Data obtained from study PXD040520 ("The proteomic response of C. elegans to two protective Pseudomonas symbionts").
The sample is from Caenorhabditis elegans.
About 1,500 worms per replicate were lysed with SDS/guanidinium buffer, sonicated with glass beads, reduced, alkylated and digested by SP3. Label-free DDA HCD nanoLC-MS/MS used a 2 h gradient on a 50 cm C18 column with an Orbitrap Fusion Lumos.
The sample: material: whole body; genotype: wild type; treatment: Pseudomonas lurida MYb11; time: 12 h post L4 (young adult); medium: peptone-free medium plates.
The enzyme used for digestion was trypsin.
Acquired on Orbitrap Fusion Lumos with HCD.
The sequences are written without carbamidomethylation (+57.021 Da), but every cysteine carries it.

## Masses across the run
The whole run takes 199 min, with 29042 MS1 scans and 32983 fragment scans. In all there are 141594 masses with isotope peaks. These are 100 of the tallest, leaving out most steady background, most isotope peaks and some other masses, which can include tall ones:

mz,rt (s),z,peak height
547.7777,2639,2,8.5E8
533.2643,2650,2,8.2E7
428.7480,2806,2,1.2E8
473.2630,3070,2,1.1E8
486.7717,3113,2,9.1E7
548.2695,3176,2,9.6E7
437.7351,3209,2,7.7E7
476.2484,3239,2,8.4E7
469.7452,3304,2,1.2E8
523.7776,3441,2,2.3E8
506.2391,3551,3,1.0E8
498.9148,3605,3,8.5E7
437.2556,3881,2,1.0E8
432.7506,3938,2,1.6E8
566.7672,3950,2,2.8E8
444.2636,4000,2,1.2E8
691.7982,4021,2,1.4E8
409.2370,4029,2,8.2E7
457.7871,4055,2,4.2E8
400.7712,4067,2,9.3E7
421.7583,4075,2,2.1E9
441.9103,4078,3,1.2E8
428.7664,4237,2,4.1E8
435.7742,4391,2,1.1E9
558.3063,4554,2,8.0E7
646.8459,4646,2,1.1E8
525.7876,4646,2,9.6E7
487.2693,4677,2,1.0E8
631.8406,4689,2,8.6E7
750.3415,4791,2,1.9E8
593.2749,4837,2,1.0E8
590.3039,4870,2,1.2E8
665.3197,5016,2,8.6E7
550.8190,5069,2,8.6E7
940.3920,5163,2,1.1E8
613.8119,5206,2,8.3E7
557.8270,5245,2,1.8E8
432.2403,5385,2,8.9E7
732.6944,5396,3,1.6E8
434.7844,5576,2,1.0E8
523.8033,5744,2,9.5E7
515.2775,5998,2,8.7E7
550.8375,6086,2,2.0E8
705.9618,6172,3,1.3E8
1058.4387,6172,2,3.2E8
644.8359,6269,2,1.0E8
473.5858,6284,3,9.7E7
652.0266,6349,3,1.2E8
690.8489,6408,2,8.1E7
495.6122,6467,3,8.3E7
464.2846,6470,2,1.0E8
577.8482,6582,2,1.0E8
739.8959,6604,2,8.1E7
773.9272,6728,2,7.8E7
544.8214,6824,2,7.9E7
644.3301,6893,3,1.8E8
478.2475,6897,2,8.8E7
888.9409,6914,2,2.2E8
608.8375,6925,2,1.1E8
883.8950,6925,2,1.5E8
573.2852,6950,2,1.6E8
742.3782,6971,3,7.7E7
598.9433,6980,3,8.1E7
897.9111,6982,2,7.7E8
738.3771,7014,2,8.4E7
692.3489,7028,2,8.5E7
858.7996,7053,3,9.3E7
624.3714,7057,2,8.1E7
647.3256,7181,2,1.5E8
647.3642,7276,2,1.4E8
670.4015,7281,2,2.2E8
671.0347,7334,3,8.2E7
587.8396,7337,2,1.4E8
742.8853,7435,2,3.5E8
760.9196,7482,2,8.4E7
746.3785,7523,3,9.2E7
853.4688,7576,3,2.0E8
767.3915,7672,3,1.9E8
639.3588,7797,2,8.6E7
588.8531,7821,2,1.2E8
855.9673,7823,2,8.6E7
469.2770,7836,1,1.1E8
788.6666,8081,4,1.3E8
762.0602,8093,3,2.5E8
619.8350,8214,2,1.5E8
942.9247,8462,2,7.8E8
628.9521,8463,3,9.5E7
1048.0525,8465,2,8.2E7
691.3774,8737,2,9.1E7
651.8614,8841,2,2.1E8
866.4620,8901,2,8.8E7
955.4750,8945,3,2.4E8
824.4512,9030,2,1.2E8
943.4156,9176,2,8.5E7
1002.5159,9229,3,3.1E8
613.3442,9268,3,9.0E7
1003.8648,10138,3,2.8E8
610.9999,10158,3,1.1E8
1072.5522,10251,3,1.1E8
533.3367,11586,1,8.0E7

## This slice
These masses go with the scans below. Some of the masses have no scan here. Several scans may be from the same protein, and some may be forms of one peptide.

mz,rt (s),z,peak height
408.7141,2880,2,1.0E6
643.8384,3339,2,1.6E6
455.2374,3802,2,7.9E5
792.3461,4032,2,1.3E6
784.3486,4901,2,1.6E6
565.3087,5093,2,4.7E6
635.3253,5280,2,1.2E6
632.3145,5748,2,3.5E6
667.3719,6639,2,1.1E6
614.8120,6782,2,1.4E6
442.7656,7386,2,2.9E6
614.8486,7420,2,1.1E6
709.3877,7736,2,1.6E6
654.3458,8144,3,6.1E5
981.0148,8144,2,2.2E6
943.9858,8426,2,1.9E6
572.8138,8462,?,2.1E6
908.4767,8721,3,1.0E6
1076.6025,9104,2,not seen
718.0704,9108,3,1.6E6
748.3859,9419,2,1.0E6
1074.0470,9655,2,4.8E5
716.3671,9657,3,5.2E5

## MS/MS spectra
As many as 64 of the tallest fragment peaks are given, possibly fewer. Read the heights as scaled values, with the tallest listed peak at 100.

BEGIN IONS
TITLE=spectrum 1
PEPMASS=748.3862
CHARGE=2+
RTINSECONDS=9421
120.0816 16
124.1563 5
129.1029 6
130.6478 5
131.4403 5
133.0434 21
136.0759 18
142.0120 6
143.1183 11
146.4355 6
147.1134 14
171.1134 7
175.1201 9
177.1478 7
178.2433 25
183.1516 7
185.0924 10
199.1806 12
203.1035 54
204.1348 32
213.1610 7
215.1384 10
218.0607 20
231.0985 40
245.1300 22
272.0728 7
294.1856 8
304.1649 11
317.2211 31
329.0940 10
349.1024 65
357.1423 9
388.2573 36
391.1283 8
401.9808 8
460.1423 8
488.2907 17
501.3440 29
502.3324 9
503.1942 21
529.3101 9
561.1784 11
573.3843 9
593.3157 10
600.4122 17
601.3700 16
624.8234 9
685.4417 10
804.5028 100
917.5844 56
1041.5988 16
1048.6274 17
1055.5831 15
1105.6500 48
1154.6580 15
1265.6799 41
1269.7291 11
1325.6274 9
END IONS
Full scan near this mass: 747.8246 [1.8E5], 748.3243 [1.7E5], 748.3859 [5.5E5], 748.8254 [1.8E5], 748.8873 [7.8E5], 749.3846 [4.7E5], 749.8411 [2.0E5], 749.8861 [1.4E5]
Assignment: TECGMLGFVLALGK
Est. probability: 99%
From: Calcium-transporting ATPase (mca-3, O76832)
Peak annotations: y1 147.1134, y2 204.1348, y3 317.2211, y4 388.2573, y5 501.3440, y6 600.4122, y8 804.5028, y9 917.5844, y10 1048.6274, y11 1105.6500, y12 1265.6799, b2 231.0985, b3 391.1283, y1-H2O 129.1029, b5-H2O 561.1784, a2 203.1035, internal LG-CO 143.1183, internal LG 171.1134, internal VL 213.1610, internal CG 218.0607, internal GFV 304.1649, internal CGM 349.1024, imm(F) 120.0816, imm(C(cam)) 133.0434

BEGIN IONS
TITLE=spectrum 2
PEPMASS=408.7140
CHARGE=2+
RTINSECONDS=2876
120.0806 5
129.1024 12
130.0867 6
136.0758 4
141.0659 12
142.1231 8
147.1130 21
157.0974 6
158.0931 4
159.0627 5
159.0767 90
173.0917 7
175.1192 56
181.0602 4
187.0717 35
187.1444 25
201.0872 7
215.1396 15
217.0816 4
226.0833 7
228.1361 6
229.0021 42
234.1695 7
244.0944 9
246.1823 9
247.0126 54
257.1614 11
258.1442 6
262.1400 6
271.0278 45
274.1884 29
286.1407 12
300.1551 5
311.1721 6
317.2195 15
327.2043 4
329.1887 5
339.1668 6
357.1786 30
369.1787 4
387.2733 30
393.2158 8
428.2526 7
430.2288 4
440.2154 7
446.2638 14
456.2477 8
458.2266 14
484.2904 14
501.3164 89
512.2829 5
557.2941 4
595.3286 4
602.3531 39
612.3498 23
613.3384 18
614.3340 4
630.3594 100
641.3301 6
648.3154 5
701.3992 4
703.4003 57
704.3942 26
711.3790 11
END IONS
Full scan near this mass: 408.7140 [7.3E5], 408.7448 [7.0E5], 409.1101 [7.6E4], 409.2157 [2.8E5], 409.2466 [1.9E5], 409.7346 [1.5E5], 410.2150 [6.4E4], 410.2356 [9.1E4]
Assignment: DAENLVR
Est. probability: 99%
From: Calcium-transporting ATPase (mca-3, O76832)
Peak annotations: y1 175.1192, y2 274.1884, y3 387.2733, y4 501.3164, y5 630.3594, y6 701.3992, b2 187.0717, y1-NH3 158.0931, y2-NH3 257.1614, y4-NH3 484.2904, y5-H2O 612.3498, y5-NH3 613.3384, a2 159.0767, internal AE-CO 173.0917, internal AE 201.0872, internal EN-H2O 226.0833, internal NL 228.1361, internal EN 244.0944, internal NLV 327.2043, internal ENL-H2O 339.1668, internal ENL 357.1786, internal ENLV 456.2477

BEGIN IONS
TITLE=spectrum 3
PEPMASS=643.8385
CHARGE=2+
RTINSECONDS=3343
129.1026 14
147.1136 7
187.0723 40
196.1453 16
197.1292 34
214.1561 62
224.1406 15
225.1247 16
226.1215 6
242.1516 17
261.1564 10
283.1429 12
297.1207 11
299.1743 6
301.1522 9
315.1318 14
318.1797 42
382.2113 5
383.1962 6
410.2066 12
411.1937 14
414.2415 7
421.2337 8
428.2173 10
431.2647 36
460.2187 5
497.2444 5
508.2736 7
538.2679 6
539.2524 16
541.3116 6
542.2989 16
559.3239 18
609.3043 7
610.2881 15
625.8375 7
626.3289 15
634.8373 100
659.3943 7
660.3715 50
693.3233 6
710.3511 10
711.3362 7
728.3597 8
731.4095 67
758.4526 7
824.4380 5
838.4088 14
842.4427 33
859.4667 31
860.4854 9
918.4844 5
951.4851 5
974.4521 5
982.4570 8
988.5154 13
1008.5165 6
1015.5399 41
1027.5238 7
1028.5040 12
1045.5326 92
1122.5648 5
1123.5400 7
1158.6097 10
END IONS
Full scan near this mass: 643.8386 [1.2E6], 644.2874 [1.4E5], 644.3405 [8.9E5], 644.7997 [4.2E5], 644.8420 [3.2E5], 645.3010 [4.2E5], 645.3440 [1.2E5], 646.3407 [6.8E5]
Assignment: QLGEQATQLGNK
Est. probability: 99%
From: Calcium-transporting ATPase (mca-3, O76832)
Peak annotations: y1 147.1136, y2 261.1564, y3 318.1797, y4 431.2647, y5 559.3239, y6 660.3715, y7 731.4095, y8 859.4667, y9 988.5154, y10 1045.5326, y11 1158.6097, b2 242.1516, b3 299.1743, b4 428.2173, b7 728.3597, y1-H2O 129.1026, y3-NH3 301.1522, y4-NH3 414.2415, y5-NH3 542.2989, y8-NH3 842.4427, y8-H2O 2+ 421.2337, y10-H2O 1027.5238, y10-NH3 1028.5040, b2-H2O 224.1406, b2-NH3 225.1247, b4-H2O 410.2066, b4-NH3 411.1937, b5-H2O 538.2679, b5-NH3 539.2524, b6-H2O 609.3043, b6-NH3 610.2881, b7-H2O 710.3511, b7-NH3 711.3362, b8-H2O 838.4088, b10-H2O 1008.5165, b11-H2O 1122.5648, b11-NH3 1123.5400, a2 214.1561, parent-H2O 2+ 634.8373, internal GE 187.0723, internal GEQ-H2O 297.1207, internal GEQ 315.1318

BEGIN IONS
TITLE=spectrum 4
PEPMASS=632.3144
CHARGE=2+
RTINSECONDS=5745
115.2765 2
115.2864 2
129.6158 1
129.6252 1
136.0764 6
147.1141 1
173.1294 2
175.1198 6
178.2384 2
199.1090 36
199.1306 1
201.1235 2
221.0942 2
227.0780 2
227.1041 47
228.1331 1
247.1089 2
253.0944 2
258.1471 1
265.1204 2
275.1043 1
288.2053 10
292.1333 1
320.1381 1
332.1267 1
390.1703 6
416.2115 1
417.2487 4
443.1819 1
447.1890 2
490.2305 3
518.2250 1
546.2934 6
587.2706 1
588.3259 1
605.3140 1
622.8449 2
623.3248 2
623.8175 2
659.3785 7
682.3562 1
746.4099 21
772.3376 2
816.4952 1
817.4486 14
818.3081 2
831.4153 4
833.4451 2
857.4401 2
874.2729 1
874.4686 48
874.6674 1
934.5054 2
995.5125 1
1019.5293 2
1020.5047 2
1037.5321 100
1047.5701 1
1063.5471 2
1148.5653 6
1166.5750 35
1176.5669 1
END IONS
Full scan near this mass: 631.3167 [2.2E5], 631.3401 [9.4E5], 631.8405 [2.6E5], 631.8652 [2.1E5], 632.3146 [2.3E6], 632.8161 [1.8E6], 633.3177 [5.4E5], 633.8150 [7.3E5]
Assignment: PEYGASLEELR
Est. probability: 99%
From: Calcium-transporting ATPase (mca-3, O76832)
Peak annotations: y1 175.1198, y2 288.2053, y3 417.2487, y4 546.2934, y5 659.3785, y6 746.4099, y7 817.4486, y8 874.4686, y9 1037.5321, y10 1166.5750, b2 227.1041, b3 390.1703, b4 447.1890, b5 518.2250, y8-NH3 857.4401, y9-H2O 1019.5293, y9-NH3 1020.5047, y10-H2O 1148.5653, a2 199.1090, a5 490.2305, internal SL-CO 173.1294, internal SL 201.1235, internal YG 221.0942, internal YGA 292.1333, imm(Y) 136.0764

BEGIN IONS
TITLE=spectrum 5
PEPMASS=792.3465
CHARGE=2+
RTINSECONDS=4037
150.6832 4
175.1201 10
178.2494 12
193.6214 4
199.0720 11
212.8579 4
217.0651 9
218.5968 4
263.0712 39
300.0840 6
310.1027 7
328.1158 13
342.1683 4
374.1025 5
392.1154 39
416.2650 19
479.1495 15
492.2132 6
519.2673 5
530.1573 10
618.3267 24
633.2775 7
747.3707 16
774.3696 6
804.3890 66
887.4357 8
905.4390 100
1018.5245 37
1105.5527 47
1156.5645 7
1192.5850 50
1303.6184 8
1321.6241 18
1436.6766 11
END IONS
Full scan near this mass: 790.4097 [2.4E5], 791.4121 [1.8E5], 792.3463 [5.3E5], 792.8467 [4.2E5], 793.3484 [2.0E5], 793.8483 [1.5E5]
Assignment: M(ox)DESSLTGESDQIR
Est. probability: 99%
From: Calcium-transporting ATPase (mca-3, O76832)
Peak annotations: y1 175.1201, y3 416.2650, y5 618.3267, y6 747.3707, y7 804.3890, y8 905.4390, y9 1018.5245, y10 1105.5527, y11 1192.5850, y12 1321.6241, y13 1436.6766, b2 263.0712, b3 392.1154, b4 479.1495, y8-H2O 887.4357, y12-H2O 1303.6184, b2-CH4SO 199.0720, b3-CH4SO 328.1158, b3-H2O 374.1025

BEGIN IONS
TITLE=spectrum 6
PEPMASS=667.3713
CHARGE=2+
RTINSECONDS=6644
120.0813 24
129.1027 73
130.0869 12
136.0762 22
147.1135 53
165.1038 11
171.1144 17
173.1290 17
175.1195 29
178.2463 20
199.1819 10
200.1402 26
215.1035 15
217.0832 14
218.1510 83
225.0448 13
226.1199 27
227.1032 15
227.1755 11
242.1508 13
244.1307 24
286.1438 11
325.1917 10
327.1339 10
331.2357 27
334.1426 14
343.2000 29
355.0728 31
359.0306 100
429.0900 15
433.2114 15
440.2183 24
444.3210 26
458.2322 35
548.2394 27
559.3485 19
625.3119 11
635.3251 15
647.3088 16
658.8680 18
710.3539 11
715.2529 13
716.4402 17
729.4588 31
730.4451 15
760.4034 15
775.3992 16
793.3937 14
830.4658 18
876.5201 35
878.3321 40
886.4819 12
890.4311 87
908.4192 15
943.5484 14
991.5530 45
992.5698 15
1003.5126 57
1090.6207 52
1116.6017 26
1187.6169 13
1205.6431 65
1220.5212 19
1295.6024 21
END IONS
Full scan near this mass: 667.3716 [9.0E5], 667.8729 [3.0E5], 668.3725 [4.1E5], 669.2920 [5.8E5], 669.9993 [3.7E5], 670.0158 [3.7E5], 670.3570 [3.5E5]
Assignment: KDVDFAVDIIAK
Est. probability: 99%
From: Alanine--glyoxylate aminotransferase 2, mitochondrial (CELE_T09B4.8, O02158)
Peak annotations: y1 147.1135, y2 218.1510, y3 331.2357, y4 444.3210, y5 559.3485, y7 729.4588, y8 876.5201, y9 991.5530, y10 1090.6207, y11 1205.6431, b2 244.1307, b3 343.2000, b4 458.2322, b7 775.3992, b8 890.4311, b9 1003.5126, b10 1116.6017, y1-H2O 129.1027, y1-NH3 130.0869, y2-H2O 200.1402, b2-H2O 226.1199, b2-NH3 227.1032, b3-H2O 325.1917, b4-H2O 440.2183, parent-NH3 2+ 658.8680, internal AV 171.1144, internal II-CO 199.1819, internal DV 215.1035, internal II 227.1755, internal AVD 286.1438, internal DFA 334.1426, internal VDFA 433.2114, imm(F) 120.0813

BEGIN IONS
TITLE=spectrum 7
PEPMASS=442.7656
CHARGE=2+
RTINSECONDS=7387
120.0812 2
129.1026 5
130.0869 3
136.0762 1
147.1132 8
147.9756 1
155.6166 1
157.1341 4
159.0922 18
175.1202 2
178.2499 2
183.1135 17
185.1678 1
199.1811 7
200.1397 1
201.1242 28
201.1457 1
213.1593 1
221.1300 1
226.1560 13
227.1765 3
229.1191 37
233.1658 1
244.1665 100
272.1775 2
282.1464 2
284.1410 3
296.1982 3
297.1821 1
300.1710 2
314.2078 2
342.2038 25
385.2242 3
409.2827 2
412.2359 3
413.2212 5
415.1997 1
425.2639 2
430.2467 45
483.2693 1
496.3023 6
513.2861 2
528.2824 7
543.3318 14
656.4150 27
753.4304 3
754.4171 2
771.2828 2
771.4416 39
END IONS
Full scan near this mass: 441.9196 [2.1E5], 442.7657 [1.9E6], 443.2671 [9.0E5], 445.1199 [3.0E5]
Assignment: LDLIWPK
Est. probability: 99%
From: Calcium-transporting ATPase (mca-3, O76832)
Peak annotations: y1 147.1132, y2 244.1665, y3 430.2467, y4 543.3318, y5 656.4150, y6 771.4416, b2 229.1191, b3 342.2038, y1-H2O 129.1026, y1-NH3 130.0869, y2-H2O 226.1560, y3-H2O 412.2359, y3-NH3 413.2212, y6-H2O 753.4304, y6-NH3 754.4171, a2 201.1242, a3 314.2078, internal LI-CO 199.1811, internal LI 227.1765, internal IW-CO 272.1775, internal WP 284.1410, internal IW 300.1710, internal DLIW 528.2824, imm(W) 159.0922

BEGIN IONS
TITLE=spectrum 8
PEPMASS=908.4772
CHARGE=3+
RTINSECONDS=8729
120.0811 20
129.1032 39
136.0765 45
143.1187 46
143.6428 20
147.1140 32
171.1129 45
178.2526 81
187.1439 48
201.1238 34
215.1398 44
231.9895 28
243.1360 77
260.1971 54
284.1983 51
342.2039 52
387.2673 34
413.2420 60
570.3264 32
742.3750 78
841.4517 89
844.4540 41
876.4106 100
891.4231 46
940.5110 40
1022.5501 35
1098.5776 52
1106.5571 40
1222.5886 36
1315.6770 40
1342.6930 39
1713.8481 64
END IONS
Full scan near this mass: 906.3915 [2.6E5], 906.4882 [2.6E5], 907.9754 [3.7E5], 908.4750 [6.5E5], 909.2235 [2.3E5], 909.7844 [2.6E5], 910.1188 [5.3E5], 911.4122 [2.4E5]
Assignment: AVLEVIEEEKLQENSAVVGDYFLK isolated at M+1
Est. probability: 60%
Close rivals: AVLEVIEEEKLQEN(deam)SAVVGDYFLK, 25%; AVLEVIEEEKLQ(deam)ENSAVVGDYFLK, 5%
Deamidation and a 13C precursor both add about 1 Da.
From: Alanine--glyoxylate aminotransferase 2, mitochondrial (CELE_T09B4.8, O02158)
Peak annotations for the leading candidate: y1 147.1140, y2 260.1971, y4 570.3264, y6 742.3750, y7 841.4517, y8 940.5110, y10 1098.5776, b2 171.1129, b3 284.1983, b4 413.2420, y1-H2O 129.1032, a2 143.1187, internal LE-CO 215.1398, internal LE 243.1360, internal VLE 342.2039, imm(F) 120.0811, imm(Y) 136.0765

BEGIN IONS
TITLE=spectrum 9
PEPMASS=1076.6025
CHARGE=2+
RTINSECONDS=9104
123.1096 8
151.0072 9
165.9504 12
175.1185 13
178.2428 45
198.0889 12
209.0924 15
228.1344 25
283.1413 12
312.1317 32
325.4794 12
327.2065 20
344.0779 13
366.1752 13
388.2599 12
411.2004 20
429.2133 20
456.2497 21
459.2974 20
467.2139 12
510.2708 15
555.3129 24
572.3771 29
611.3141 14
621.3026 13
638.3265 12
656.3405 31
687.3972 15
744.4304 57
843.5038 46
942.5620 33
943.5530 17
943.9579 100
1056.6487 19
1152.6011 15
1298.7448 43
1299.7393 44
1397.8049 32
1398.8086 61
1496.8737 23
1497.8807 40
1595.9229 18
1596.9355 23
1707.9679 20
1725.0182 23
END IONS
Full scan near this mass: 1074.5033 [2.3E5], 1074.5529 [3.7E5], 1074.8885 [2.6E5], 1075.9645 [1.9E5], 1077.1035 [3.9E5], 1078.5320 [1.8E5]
Assignment: GGQSVQVVVNELVVGDIAQIK
Est. probability: 99%
From: Calcium-transporting ATPase (mca-3, O76832)
Peak annotations: y3 388.2599, y4 459.2974, y5 572.3771, y6 687.3972, y7 744.4304, y8 843.5038, y9 942.5620, y12 1298.7448, y13 1397.8049, y14 1496.8737, y15 1595.9229, b5 429.2133, b7 656.3405, b4-H2O 312.1317, b5-H2O 411.2004, b7-H2O 638.3265, internal VQV 327.2065, internal VNEL 456.2497, y12 iso1 1299.7393, y14 iso1 1497.8807, y15 iso1 1596.9355

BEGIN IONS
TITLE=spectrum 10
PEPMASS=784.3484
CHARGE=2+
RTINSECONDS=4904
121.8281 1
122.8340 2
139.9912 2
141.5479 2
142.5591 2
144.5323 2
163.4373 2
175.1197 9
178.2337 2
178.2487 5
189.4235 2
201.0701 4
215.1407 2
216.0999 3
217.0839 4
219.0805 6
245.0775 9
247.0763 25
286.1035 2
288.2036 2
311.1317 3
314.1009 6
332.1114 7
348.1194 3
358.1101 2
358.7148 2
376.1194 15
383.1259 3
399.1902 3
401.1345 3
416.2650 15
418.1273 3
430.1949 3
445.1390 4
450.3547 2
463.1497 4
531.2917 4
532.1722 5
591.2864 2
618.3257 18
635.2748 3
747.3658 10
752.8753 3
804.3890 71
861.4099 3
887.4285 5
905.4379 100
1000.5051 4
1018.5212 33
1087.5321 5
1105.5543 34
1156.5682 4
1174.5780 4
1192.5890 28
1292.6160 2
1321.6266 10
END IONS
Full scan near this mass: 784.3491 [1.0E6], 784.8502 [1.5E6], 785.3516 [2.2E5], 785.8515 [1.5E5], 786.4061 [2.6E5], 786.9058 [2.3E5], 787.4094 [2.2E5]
Compared with scan 5, this peptide measures about 16.00 Da lighter. Recurring here: scan 5's y5, y6, y7, y8, y9, y10, y11 and y12. Shifted by that mass: scan 5's b2 to 247.0763, b3 to 376.1194, b4 to 463.1497.
Assignment: MDESSLTGESDQIR
Est. probability: 99%
From: Calcium-transporting ATPase (mca-3, O76832)
Peak annotations: y1 175.1197, y2 288.2036, y3 416.2650, y4 531.2917, y5 618.3257, y6 747.3658, y7 804.3890, y8 905.4379, y9 1018.5212, y10 1105.5543, y11 1192.5890, y12 1321.6266, b2 247.0763, b3 376.1194, b4 463.1497, y8-H2O 887.4285, y9-H2O 1000.5051, y11-H2O 1174.5780, b3-H2O 358.1101, b4-H2O 445.1390, b5-H2O 532.1722, a2 219.0805, internal LT 215.1407, internal ES 217.0839, internal DE 245.0775, internal DES-H2O 314.1009, internal DES 332.1114

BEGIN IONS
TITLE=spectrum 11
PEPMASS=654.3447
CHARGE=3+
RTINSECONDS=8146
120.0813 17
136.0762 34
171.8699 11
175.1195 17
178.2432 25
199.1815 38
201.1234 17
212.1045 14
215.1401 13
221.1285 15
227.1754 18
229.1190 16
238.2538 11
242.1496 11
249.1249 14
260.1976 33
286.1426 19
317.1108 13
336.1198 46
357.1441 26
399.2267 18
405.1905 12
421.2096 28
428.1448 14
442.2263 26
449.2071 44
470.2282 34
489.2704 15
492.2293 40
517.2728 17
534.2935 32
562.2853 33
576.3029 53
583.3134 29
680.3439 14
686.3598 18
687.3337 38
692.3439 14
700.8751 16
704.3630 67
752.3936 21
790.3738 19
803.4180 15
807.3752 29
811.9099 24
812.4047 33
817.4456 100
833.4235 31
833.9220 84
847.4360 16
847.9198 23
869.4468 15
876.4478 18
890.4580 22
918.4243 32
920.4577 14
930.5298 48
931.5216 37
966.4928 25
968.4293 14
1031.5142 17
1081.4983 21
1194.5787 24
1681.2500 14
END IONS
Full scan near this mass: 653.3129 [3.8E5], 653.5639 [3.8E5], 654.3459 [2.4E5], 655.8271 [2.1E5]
Assignment: YGDLIPSDGIIIQSNDLK
Est. probability: 99%
From: Calcium-transporting ATPase (mca-3, O76832)
Peak annotations: y2 260.1976, y4 489.2704, y5 576.3029, y6 704.3630, y7 817.4456, y8 930.5298, b3 336.1198, b4 449.2071, b5 562.2853, b9 918.4243, b10 1031.5142, y6-H2O 686.3598, y6-NH3 687.3337, a4 421.2096, a5 534.2935, internal GDL 286.1426, internal SND 317.1108, internal PSDG 357.1441, internal GDLI 399.2267, internal PSDGI 470.2282, internal PSDGII 583.3134, imm(Y) 136.0762

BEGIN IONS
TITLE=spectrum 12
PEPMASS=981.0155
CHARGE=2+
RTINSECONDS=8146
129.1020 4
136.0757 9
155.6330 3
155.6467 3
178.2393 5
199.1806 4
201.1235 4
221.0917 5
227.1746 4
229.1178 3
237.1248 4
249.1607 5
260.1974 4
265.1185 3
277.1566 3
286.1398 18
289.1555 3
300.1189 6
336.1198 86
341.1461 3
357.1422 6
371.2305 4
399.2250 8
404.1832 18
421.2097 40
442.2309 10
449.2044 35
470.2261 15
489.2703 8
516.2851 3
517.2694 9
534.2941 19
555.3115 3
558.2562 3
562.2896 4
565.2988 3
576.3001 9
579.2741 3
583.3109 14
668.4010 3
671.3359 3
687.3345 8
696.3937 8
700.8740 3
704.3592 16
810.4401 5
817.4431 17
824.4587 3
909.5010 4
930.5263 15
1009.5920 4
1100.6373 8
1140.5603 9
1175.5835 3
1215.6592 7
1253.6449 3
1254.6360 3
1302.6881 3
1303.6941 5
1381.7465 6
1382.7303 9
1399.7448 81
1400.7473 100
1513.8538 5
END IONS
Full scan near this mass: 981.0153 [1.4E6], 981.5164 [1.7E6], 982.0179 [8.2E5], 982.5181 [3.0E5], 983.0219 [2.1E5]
Same neutral mass as scan 11, at another charge and at about the same time. Shared peaks include scan 11's b4, b5, y2, y4, y5, y6, y7 and y8.
Assignment: YGDLIPSDGIIIQSNDLK
Est. probability: 99%
From: Calcium-transporting ATPase (mca-3, O76832)
Peak annotations: y2 260.1974, y4 489.2703, y5 576.3001, y6 704.3592, y7 817.4431, y8 930.5263, y10 1100.6373, y11 1215.6592, y12 1302.6881, y13 1399.7448, b2 221.0917, b3 336.1198, b4 449.2044, b5 562.2896, y1-H2O 129.1020, y6-NH3 687.3345, y13-H2O 1381.7465, y13-NH3 1382.7303, a4 421.2097, a5 534.2941, internal LI-CO 199.1806, internal DL-CO 201.1235, internal LI 227.1746, internal DL 229.1178, internal GDL 286.1398, internal PSD 300.1189, internal PSDG 357.1422, internal GDLI 399.2250, internal PSDGI 470.2261, internal PSDGII 583.3109, imm(Y) 136.0757, y12 iso1 1303.6941, y13 iso1 1400.7473

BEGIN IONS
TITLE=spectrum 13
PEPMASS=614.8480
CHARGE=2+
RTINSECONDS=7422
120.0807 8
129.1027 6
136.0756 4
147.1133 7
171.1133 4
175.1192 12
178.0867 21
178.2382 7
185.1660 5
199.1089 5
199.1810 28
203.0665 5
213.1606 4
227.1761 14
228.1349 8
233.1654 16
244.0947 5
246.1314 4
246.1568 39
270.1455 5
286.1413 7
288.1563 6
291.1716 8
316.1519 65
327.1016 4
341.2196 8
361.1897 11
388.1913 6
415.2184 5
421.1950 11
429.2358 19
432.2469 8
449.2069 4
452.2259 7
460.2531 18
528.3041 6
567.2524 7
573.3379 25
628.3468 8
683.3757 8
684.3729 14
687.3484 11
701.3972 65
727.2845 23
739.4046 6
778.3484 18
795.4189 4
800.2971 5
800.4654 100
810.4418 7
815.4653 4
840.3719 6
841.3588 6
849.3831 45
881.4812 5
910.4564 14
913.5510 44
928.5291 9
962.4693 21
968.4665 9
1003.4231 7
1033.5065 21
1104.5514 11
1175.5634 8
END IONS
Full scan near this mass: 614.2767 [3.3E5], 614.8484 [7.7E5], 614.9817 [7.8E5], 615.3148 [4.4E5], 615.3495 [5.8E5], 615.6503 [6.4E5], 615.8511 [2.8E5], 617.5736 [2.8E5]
Assignment: SDIIVQIVDAR
Est. probability: 99%
From: Large subunit GTPase 1 homolog (C53H9.2, O01826)
Peak annotations: y1 175.1192, y2 246.1568, y4 460.2531, y5 573.3379, y6 701.3972, y7 800.4654, y8 913.5510, b2 203.0665, b3 316.1519, b4 429.2358, b5 528.3041, y6-NH3 684.3729, a3 288.1563, internal IV-CO 185.1660, internal II-CO 199.1810, internal IV 213.1606, internal II 227.1761, internal VQ 228.1349, internal VDA 286.1413, internal IVQ 341.2196

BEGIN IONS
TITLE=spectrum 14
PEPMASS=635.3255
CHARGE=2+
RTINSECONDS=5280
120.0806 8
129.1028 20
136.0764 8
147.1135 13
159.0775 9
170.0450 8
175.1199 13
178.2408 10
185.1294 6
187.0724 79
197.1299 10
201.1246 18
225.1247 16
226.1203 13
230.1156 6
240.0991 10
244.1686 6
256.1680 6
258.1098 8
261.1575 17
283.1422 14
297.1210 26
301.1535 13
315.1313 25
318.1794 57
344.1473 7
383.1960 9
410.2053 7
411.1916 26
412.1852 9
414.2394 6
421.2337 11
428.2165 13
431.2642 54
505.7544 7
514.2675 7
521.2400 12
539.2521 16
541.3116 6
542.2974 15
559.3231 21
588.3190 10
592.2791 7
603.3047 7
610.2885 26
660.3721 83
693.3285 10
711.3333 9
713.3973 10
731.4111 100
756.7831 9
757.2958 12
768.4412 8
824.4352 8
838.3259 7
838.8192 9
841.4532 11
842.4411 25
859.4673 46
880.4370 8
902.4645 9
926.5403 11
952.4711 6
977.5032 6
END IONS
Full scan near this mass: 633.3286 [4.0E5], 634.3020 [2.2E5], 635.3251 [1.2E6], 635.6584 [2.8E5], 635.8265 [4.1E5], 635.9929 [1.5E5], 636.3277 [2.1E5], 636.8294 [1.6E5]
Relative to scan 3, the neutral mass is about 17.03 Da lighter. The peaks in common include that scan's y1, y2, y3, y4, y5, y6, y7 and y8. Shifted by that mass: scan 3's b2 to 225.1247, b4 to 411.1916, b7 to 711.3333.
Assignment: (pyro)-QLGEQATQLGNK
Est. probability: 99%
From: Calcium-transporting ATPase (mca-3, O76832)
Peak annotations: y1 147.1135, y2 261.1575, y3 318.1794, y4 431.2642, y5 559.3231, y6 660.3721, y7 731.4111, y8 859.4673, b2 225.1247, b4 411.1916, b5 539.2521, b6 610.2885, b7 711.3333, b9 952.4711, y1-H2O 129.1028, y3-NH3 301.1535, y4-NH3 414.2394, y5-NH3 542.2974, y7-H2O 713.3973, y8-H2O 841.4532, y8-NH3 842.4411, y8-H2O 2+ 421.2337, y10-H2O 2+ 514.2675, b5-H2O 521.2400, b6-H2O 592.2791, b7-H2O 693.3285, a2 197.1299, a4 383.1960, internal GE-CO 159.0775, internal GE 187.0724, internal TQ 230.1156, internal EQ-H2O 240.0991, internal EQ 258.1098, internal GEQ-H2O 297.1210, internal GEQ 315.1313, internal LGEQ 428.2165

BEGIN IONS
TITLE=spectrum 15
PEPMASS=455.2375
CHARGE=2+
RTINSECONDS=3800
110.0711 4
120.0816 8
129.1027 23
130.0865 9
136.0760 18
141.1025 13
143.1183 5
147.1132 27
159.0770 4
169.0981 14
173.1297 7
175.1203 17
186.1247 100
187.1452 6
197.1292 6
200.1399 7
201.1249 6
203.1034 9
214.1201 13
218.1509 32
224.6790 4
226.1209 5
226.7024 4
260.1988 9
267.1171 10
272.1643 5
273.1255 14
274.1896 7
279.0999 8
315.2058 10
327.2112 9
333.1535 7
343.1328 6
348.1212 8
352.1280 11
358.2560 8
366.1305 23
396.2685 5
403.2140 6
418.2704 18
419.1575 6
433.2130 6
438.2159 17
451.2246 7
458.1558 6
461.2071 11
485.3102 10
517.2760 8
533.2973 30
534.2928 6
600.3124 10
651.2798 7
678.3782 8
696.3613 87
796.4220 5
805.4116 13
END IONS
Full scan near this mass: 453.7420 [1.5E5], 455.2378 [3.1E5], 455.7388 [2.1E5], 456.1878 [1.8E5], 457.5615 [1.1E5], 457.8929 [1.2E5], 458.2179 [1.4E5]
Assignment: NVYDSIAK
Est. probability: 99%
From: Calcium-transporting ATPase (mca-3, O76832)
Peak annotations: y1 147.1132, y2 218.1509, y4 418.2704, y5 533.2973, y6 696.3613, b2 214.1201, y1-H2O 129.1027, y1-NH3 130.0865, y2-H2O 200.1399, y2-NH3 201.1249, a2 186.1247, internal SIA 272.1643, internal YD 279.0999, internal YDS-H2O 348.1212, internal YDS 366.1305, imm(Y) 136.0760

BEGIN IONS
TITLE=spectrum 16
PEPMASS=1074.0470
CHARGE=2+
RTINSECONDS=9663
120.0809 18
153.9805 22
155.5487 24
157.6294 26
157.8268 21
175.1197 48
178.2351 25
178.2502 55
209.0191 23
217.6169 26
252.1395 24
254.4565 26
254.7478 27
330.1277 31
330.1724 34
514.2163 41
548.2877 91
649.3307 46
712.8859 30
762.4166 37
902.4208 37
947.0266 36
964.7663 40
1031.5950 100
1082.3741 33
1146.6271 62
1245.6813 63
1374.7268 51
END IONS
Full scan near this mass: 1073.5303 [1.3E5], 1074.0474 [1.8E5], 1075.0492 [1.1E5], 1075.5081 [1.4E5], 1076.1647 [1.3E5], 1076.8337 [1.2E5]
Assignment: SDLSELQEVDGLVLTPFER
Est. probability: 90%
From: Large subunit GTPase 1 homolog (C53H9.2, O01826)
Peak annotations: y1 175.1197, y4 548.2877, y5 649.3307, y6 762.4166, y9 1031.5950, y10 1146.6271, y11 1245.6813, y12 1374.7268, b8 902.4208, b5-H2O 514.2163, imm(F) 120.0809

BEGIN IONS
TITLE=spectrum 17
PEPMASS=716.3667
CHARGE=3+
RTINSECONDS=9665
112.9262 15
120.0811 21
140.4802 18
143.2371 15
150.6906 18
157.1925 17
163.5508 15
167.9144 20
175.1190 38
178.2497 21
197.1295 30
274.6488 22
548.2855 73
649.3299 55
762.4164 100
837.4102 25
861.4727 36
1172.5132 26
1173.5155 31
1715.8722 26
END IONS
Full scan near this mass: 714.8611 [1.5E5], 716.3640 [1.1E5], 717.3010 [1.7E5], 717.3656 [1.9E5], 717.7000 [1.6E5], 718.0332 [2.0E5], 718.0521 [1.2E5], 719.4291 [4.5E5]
The same neutral mass as scan 16, in a different charge state and at about the same time. Recurring here: that scan's y1, y4, y5 and y6.
Assignment: SDLSELQEVDGLVLTPFER
Est. probability: 90%
From: Large subunit GTPase 1 homolog (C53H9.2, O01826)
Peak annotations: y1 175.1190, y4 548.2855, y4 2+ 274.6488, y5 649.3299, y6 762.4164, y7 861.4727, b11 1173.5155, imm(F) 120.0811

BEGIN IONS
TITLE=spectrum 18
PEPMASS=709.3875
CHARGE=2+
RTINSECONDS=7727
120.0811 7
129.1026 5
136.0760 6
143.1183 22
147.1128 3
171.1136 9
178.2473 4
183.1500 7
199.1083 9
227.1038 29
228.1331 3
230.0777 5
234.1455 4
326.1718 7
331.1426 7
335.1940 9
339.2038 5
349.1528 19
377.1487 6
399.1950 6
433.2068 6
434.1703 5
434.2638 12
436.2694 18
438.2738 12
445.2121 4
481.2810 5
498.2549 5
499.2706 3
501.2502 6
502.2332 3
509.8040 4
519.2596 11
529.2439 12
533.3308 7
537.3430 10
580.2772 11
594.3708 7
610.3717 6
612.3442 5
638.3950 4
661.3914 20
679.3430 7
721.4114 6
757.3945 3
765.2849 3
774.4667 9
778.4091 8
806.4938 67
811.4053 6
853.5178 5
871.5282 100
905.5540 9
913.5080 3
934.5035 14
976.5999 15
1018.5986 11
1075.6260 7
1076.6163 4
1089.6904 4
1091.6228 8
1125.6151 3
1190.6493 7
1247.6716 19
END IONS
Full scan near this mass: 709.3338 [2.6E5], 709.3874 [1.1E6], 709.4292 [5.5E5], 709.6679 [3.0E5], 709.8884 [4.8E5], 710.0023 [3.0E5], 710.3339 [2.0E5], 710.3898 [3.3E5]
Assignment: GIGN(deam)GFPLGAVVTSK
Est. probability: 99%
From: Alanine--glyoxylate aminotransferase 2, mitochondrial (CELE_T09B4.8, O02158)
Peak annotations: y1 147.1128, y2 234.1455, y3 335.1940, y4 434.2638, y5 533.3308, y7 661.3914, y8 774.4667, y9 871.5282, y9 2+ 436.2694, y10 1018.5986, y10 2+ 509.8040, y11 1075.6260, y12 1190.6493, y13 1247.6716, b2 171.1136, b3 228.1331, b8 757.3945, y1-H2O 129.1026, y9-H2O 853.5178, b6-H2O 529.2439, a2 143.1183, internal GN(deam)G 230.0777, internal PLGA 339.2038, internal GN(deam)GF 377.1487, internal PLGAV 438.2738, internal PLGAVV 537.3430, imm(F) 120.0811

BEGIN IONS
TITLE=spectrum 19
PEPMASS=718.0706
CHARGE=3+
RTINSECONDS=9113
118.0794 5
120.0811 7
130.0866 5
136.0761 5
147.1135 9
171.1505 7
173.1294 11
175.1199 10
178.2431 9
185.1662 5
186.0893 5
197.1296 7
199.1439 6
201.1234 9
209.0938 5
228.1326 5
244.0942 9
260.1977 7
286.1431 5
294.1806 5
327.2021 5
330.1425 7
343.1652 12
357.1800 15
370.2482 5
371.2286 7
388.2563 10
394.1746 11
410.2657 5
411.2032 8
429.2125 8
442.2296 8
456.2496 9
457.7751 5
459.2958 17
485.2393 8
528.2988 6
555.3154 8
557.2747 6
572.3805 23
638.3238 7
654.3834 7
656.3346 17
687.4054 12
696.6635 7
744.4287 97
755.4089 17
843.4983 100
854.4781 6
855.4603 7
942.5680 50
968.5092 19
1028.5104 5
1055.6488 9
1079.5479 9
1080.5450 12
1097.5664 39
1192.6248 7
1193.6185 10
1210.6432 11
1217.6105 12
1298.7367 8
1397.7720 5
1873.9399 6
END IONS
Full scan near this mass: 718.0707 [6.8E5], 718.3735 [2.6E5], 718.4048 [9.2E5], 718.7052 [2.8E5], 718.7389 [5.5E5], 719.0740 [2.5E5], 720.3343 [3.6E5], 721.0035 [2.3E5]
Same neutral mass as scan 9, at another charge and at about the same time. The peaks in common include scan 9's y3, y4, y5, y6, y7, y8, y9 and y12.
Assignment: GGQSVQVVVNELVVGDIAQIK
Est. probability: 99%
From: Calcium-transporting ATPase (mca-3, O76832)
Peak annotations: y1 147.1135, y2 260.1977, y3 388.2563, y4 459.2958, y5 572.3805, y6 687.4054, y7 744.4287, y8 843.4983, y9 942.5680, y10 1055.6488, y12 1298.7367, b4 330.1425, b5 429.2125, b6 557.2747, b7 656.3346, b8 755.4089, b9 854.4781, b10 968.5092, b11 1097.5664, b12 1210.6432, y1-NH3 130.0866, y3-H2O 370.2482, y3-NH3 371.2286, b5-H2O 411.2032, b7-H2O 638.3238, b11-H2O 1079.5479, b11-NH3 1080.5450, b12-H2O 1192.6248, b12-NH3 1193.6185, internal VV-CO 171.1505, internal GQ 186.0893, internal VV 199.1439, internal NE 244.0942, internal GDI 286.1431, internal VQV 327.2021, internal VNE 343.1652, internal NEL 357.1800, internal VVNE 442.2296, internal VNEL 456.2496

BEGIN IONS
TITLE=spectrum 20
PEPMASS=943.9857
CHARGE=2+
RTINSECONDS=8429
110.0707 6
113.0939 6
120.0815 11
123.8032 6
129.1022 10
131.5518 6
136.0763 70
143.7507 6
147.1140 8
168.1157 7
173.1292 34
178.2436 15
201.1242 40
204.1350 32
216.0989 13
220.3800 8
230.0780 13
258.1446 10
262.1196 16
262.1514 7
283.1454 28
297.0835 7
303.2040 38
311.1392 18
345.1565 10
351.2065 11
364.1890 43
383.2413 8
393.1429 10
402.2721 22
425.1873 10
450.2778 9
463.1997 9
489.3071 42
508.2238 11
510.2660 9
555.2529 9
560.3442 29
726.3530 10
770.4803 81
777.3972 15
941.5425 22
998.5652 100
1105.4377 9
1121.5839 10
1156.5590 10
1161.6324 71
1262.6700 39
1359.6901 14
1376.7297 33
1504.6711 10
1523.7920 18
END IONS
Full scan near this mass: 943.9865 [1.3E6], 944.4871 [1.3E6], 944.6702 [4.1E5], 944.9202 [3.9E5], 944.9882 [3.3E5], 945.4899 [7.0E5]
Assignment: SLYFNTYGGNPLASVVGK
Est. probability: 99%
From: Alanine--glyoxylate aminotransferase 2, mitochondrial (CELE_T09B4.8, O02158)
Peak annotations: y1 147.1140, y2 204.1350, y3 303.2040, y4 402.2721, y5 489.3071, y6 560.3442, y8 770.4803, y10 941.5425, y11 998.5652, y12 1161.6324, y13 1262.6700, y14 1376.7297, y15 1523.7920, b2 201.1242, b3 364.1890, b6 726.3530, y1-H2O 129.1022, y14-NH3 1359.6901, a2 173.1292, internal NT 216.0989, internal ASV 258.1446, internal FN 262.1196, internal YF-CO 283.1454, internal YF 311.1392, internal YFN 425.1873, imm(F) 120.0815, imm(Y) 136.0763

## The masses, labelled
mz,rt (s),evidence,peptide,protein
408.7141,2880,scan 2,DAENLVR,mca-3
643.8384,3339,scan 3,QLGEQATQLGNK,mca-3
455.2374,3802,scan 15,NVYDSIAK,mca-3
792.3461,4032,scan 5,M(ox)DESSLTGESDQIR,mca-3
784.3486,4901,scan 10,MDESSLTGESDQIR,mca-3
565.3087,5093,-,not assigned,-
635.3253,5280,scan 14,(pyro)-QLGEQATQLGNK,mca-3
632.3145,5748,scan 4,PEYGASLEELR,mca-3
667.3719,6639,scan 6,KDVDFAVDIIAK,"Alanine--glyoxylate aminotransferase 2, mitochondrial (O02158)"
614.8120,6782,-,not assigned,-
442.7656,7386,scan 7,LDLIWPK,mca-3
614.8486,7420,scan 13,SDIIVQIVDAR,C53H9.2
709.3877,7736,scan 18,GIGN(deam)GFPLGAVVTSK,"Alanine--glyoxylate aminotransferase 2, mitochondrial (O02158)"
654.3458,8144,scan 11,YGDLIPSDGIIIQSNDLK,mca-3
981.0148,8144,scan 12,YGDLIPSDGIIIQSNDLK,mca-3
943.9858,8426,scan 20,SLYFNTYGGNPLASVVGK,"Alanine--glyoxylate aminotransferase 2, mitochondrial (O02158)"
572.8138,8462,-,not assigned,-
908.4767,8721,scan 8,AVLEVIEEEKLQENSAVVGDYFLK isolated at M+1 (uncertain),"Alanine--glyoxylate aminotransferase 2, mitochondrial (O02158)"
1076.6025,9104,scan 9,GGQSVQVVVNELVVGDIAQIK,mca-3
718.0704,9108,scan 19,GGQSVQVVVNELVVGDIAQIK,mca-3
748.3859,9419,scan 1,TECGMLGFVLALGK,mca-3
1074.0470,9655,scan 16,SDLSELQEVDGLVLTPFER,C53H9.2
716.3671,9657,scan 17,SDLSELQEVDGLVLTPFER,C53H9.2

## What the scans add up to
- Scans 1, 2, 3, 4, 5, 7, 9, 10, 11, 12, 14, 15 and 19: 9 peptides of Calcium-transporting ATPase (mca-3, O76832). These scans cover residues 2-12, 169-221, 490-515, 585-591, 723-729 and 815-822 of its 1237 residues.
- Scans 6, 8, 18 and 20: 4 peptides of Alanine--glyoxylate aminotransferase 2, mitochondrial (CELE_T09B4.8, O02158). These scans cover residues 291-305, 314-355 and 427-438 of its 444 residues.
- Scans 13, 16 and 17: 2 peptides of Large subunit GTPase 1 homolog (C53H9.2, O01826). These scans cover residues 148-166 and 181-191 of its 554 residues.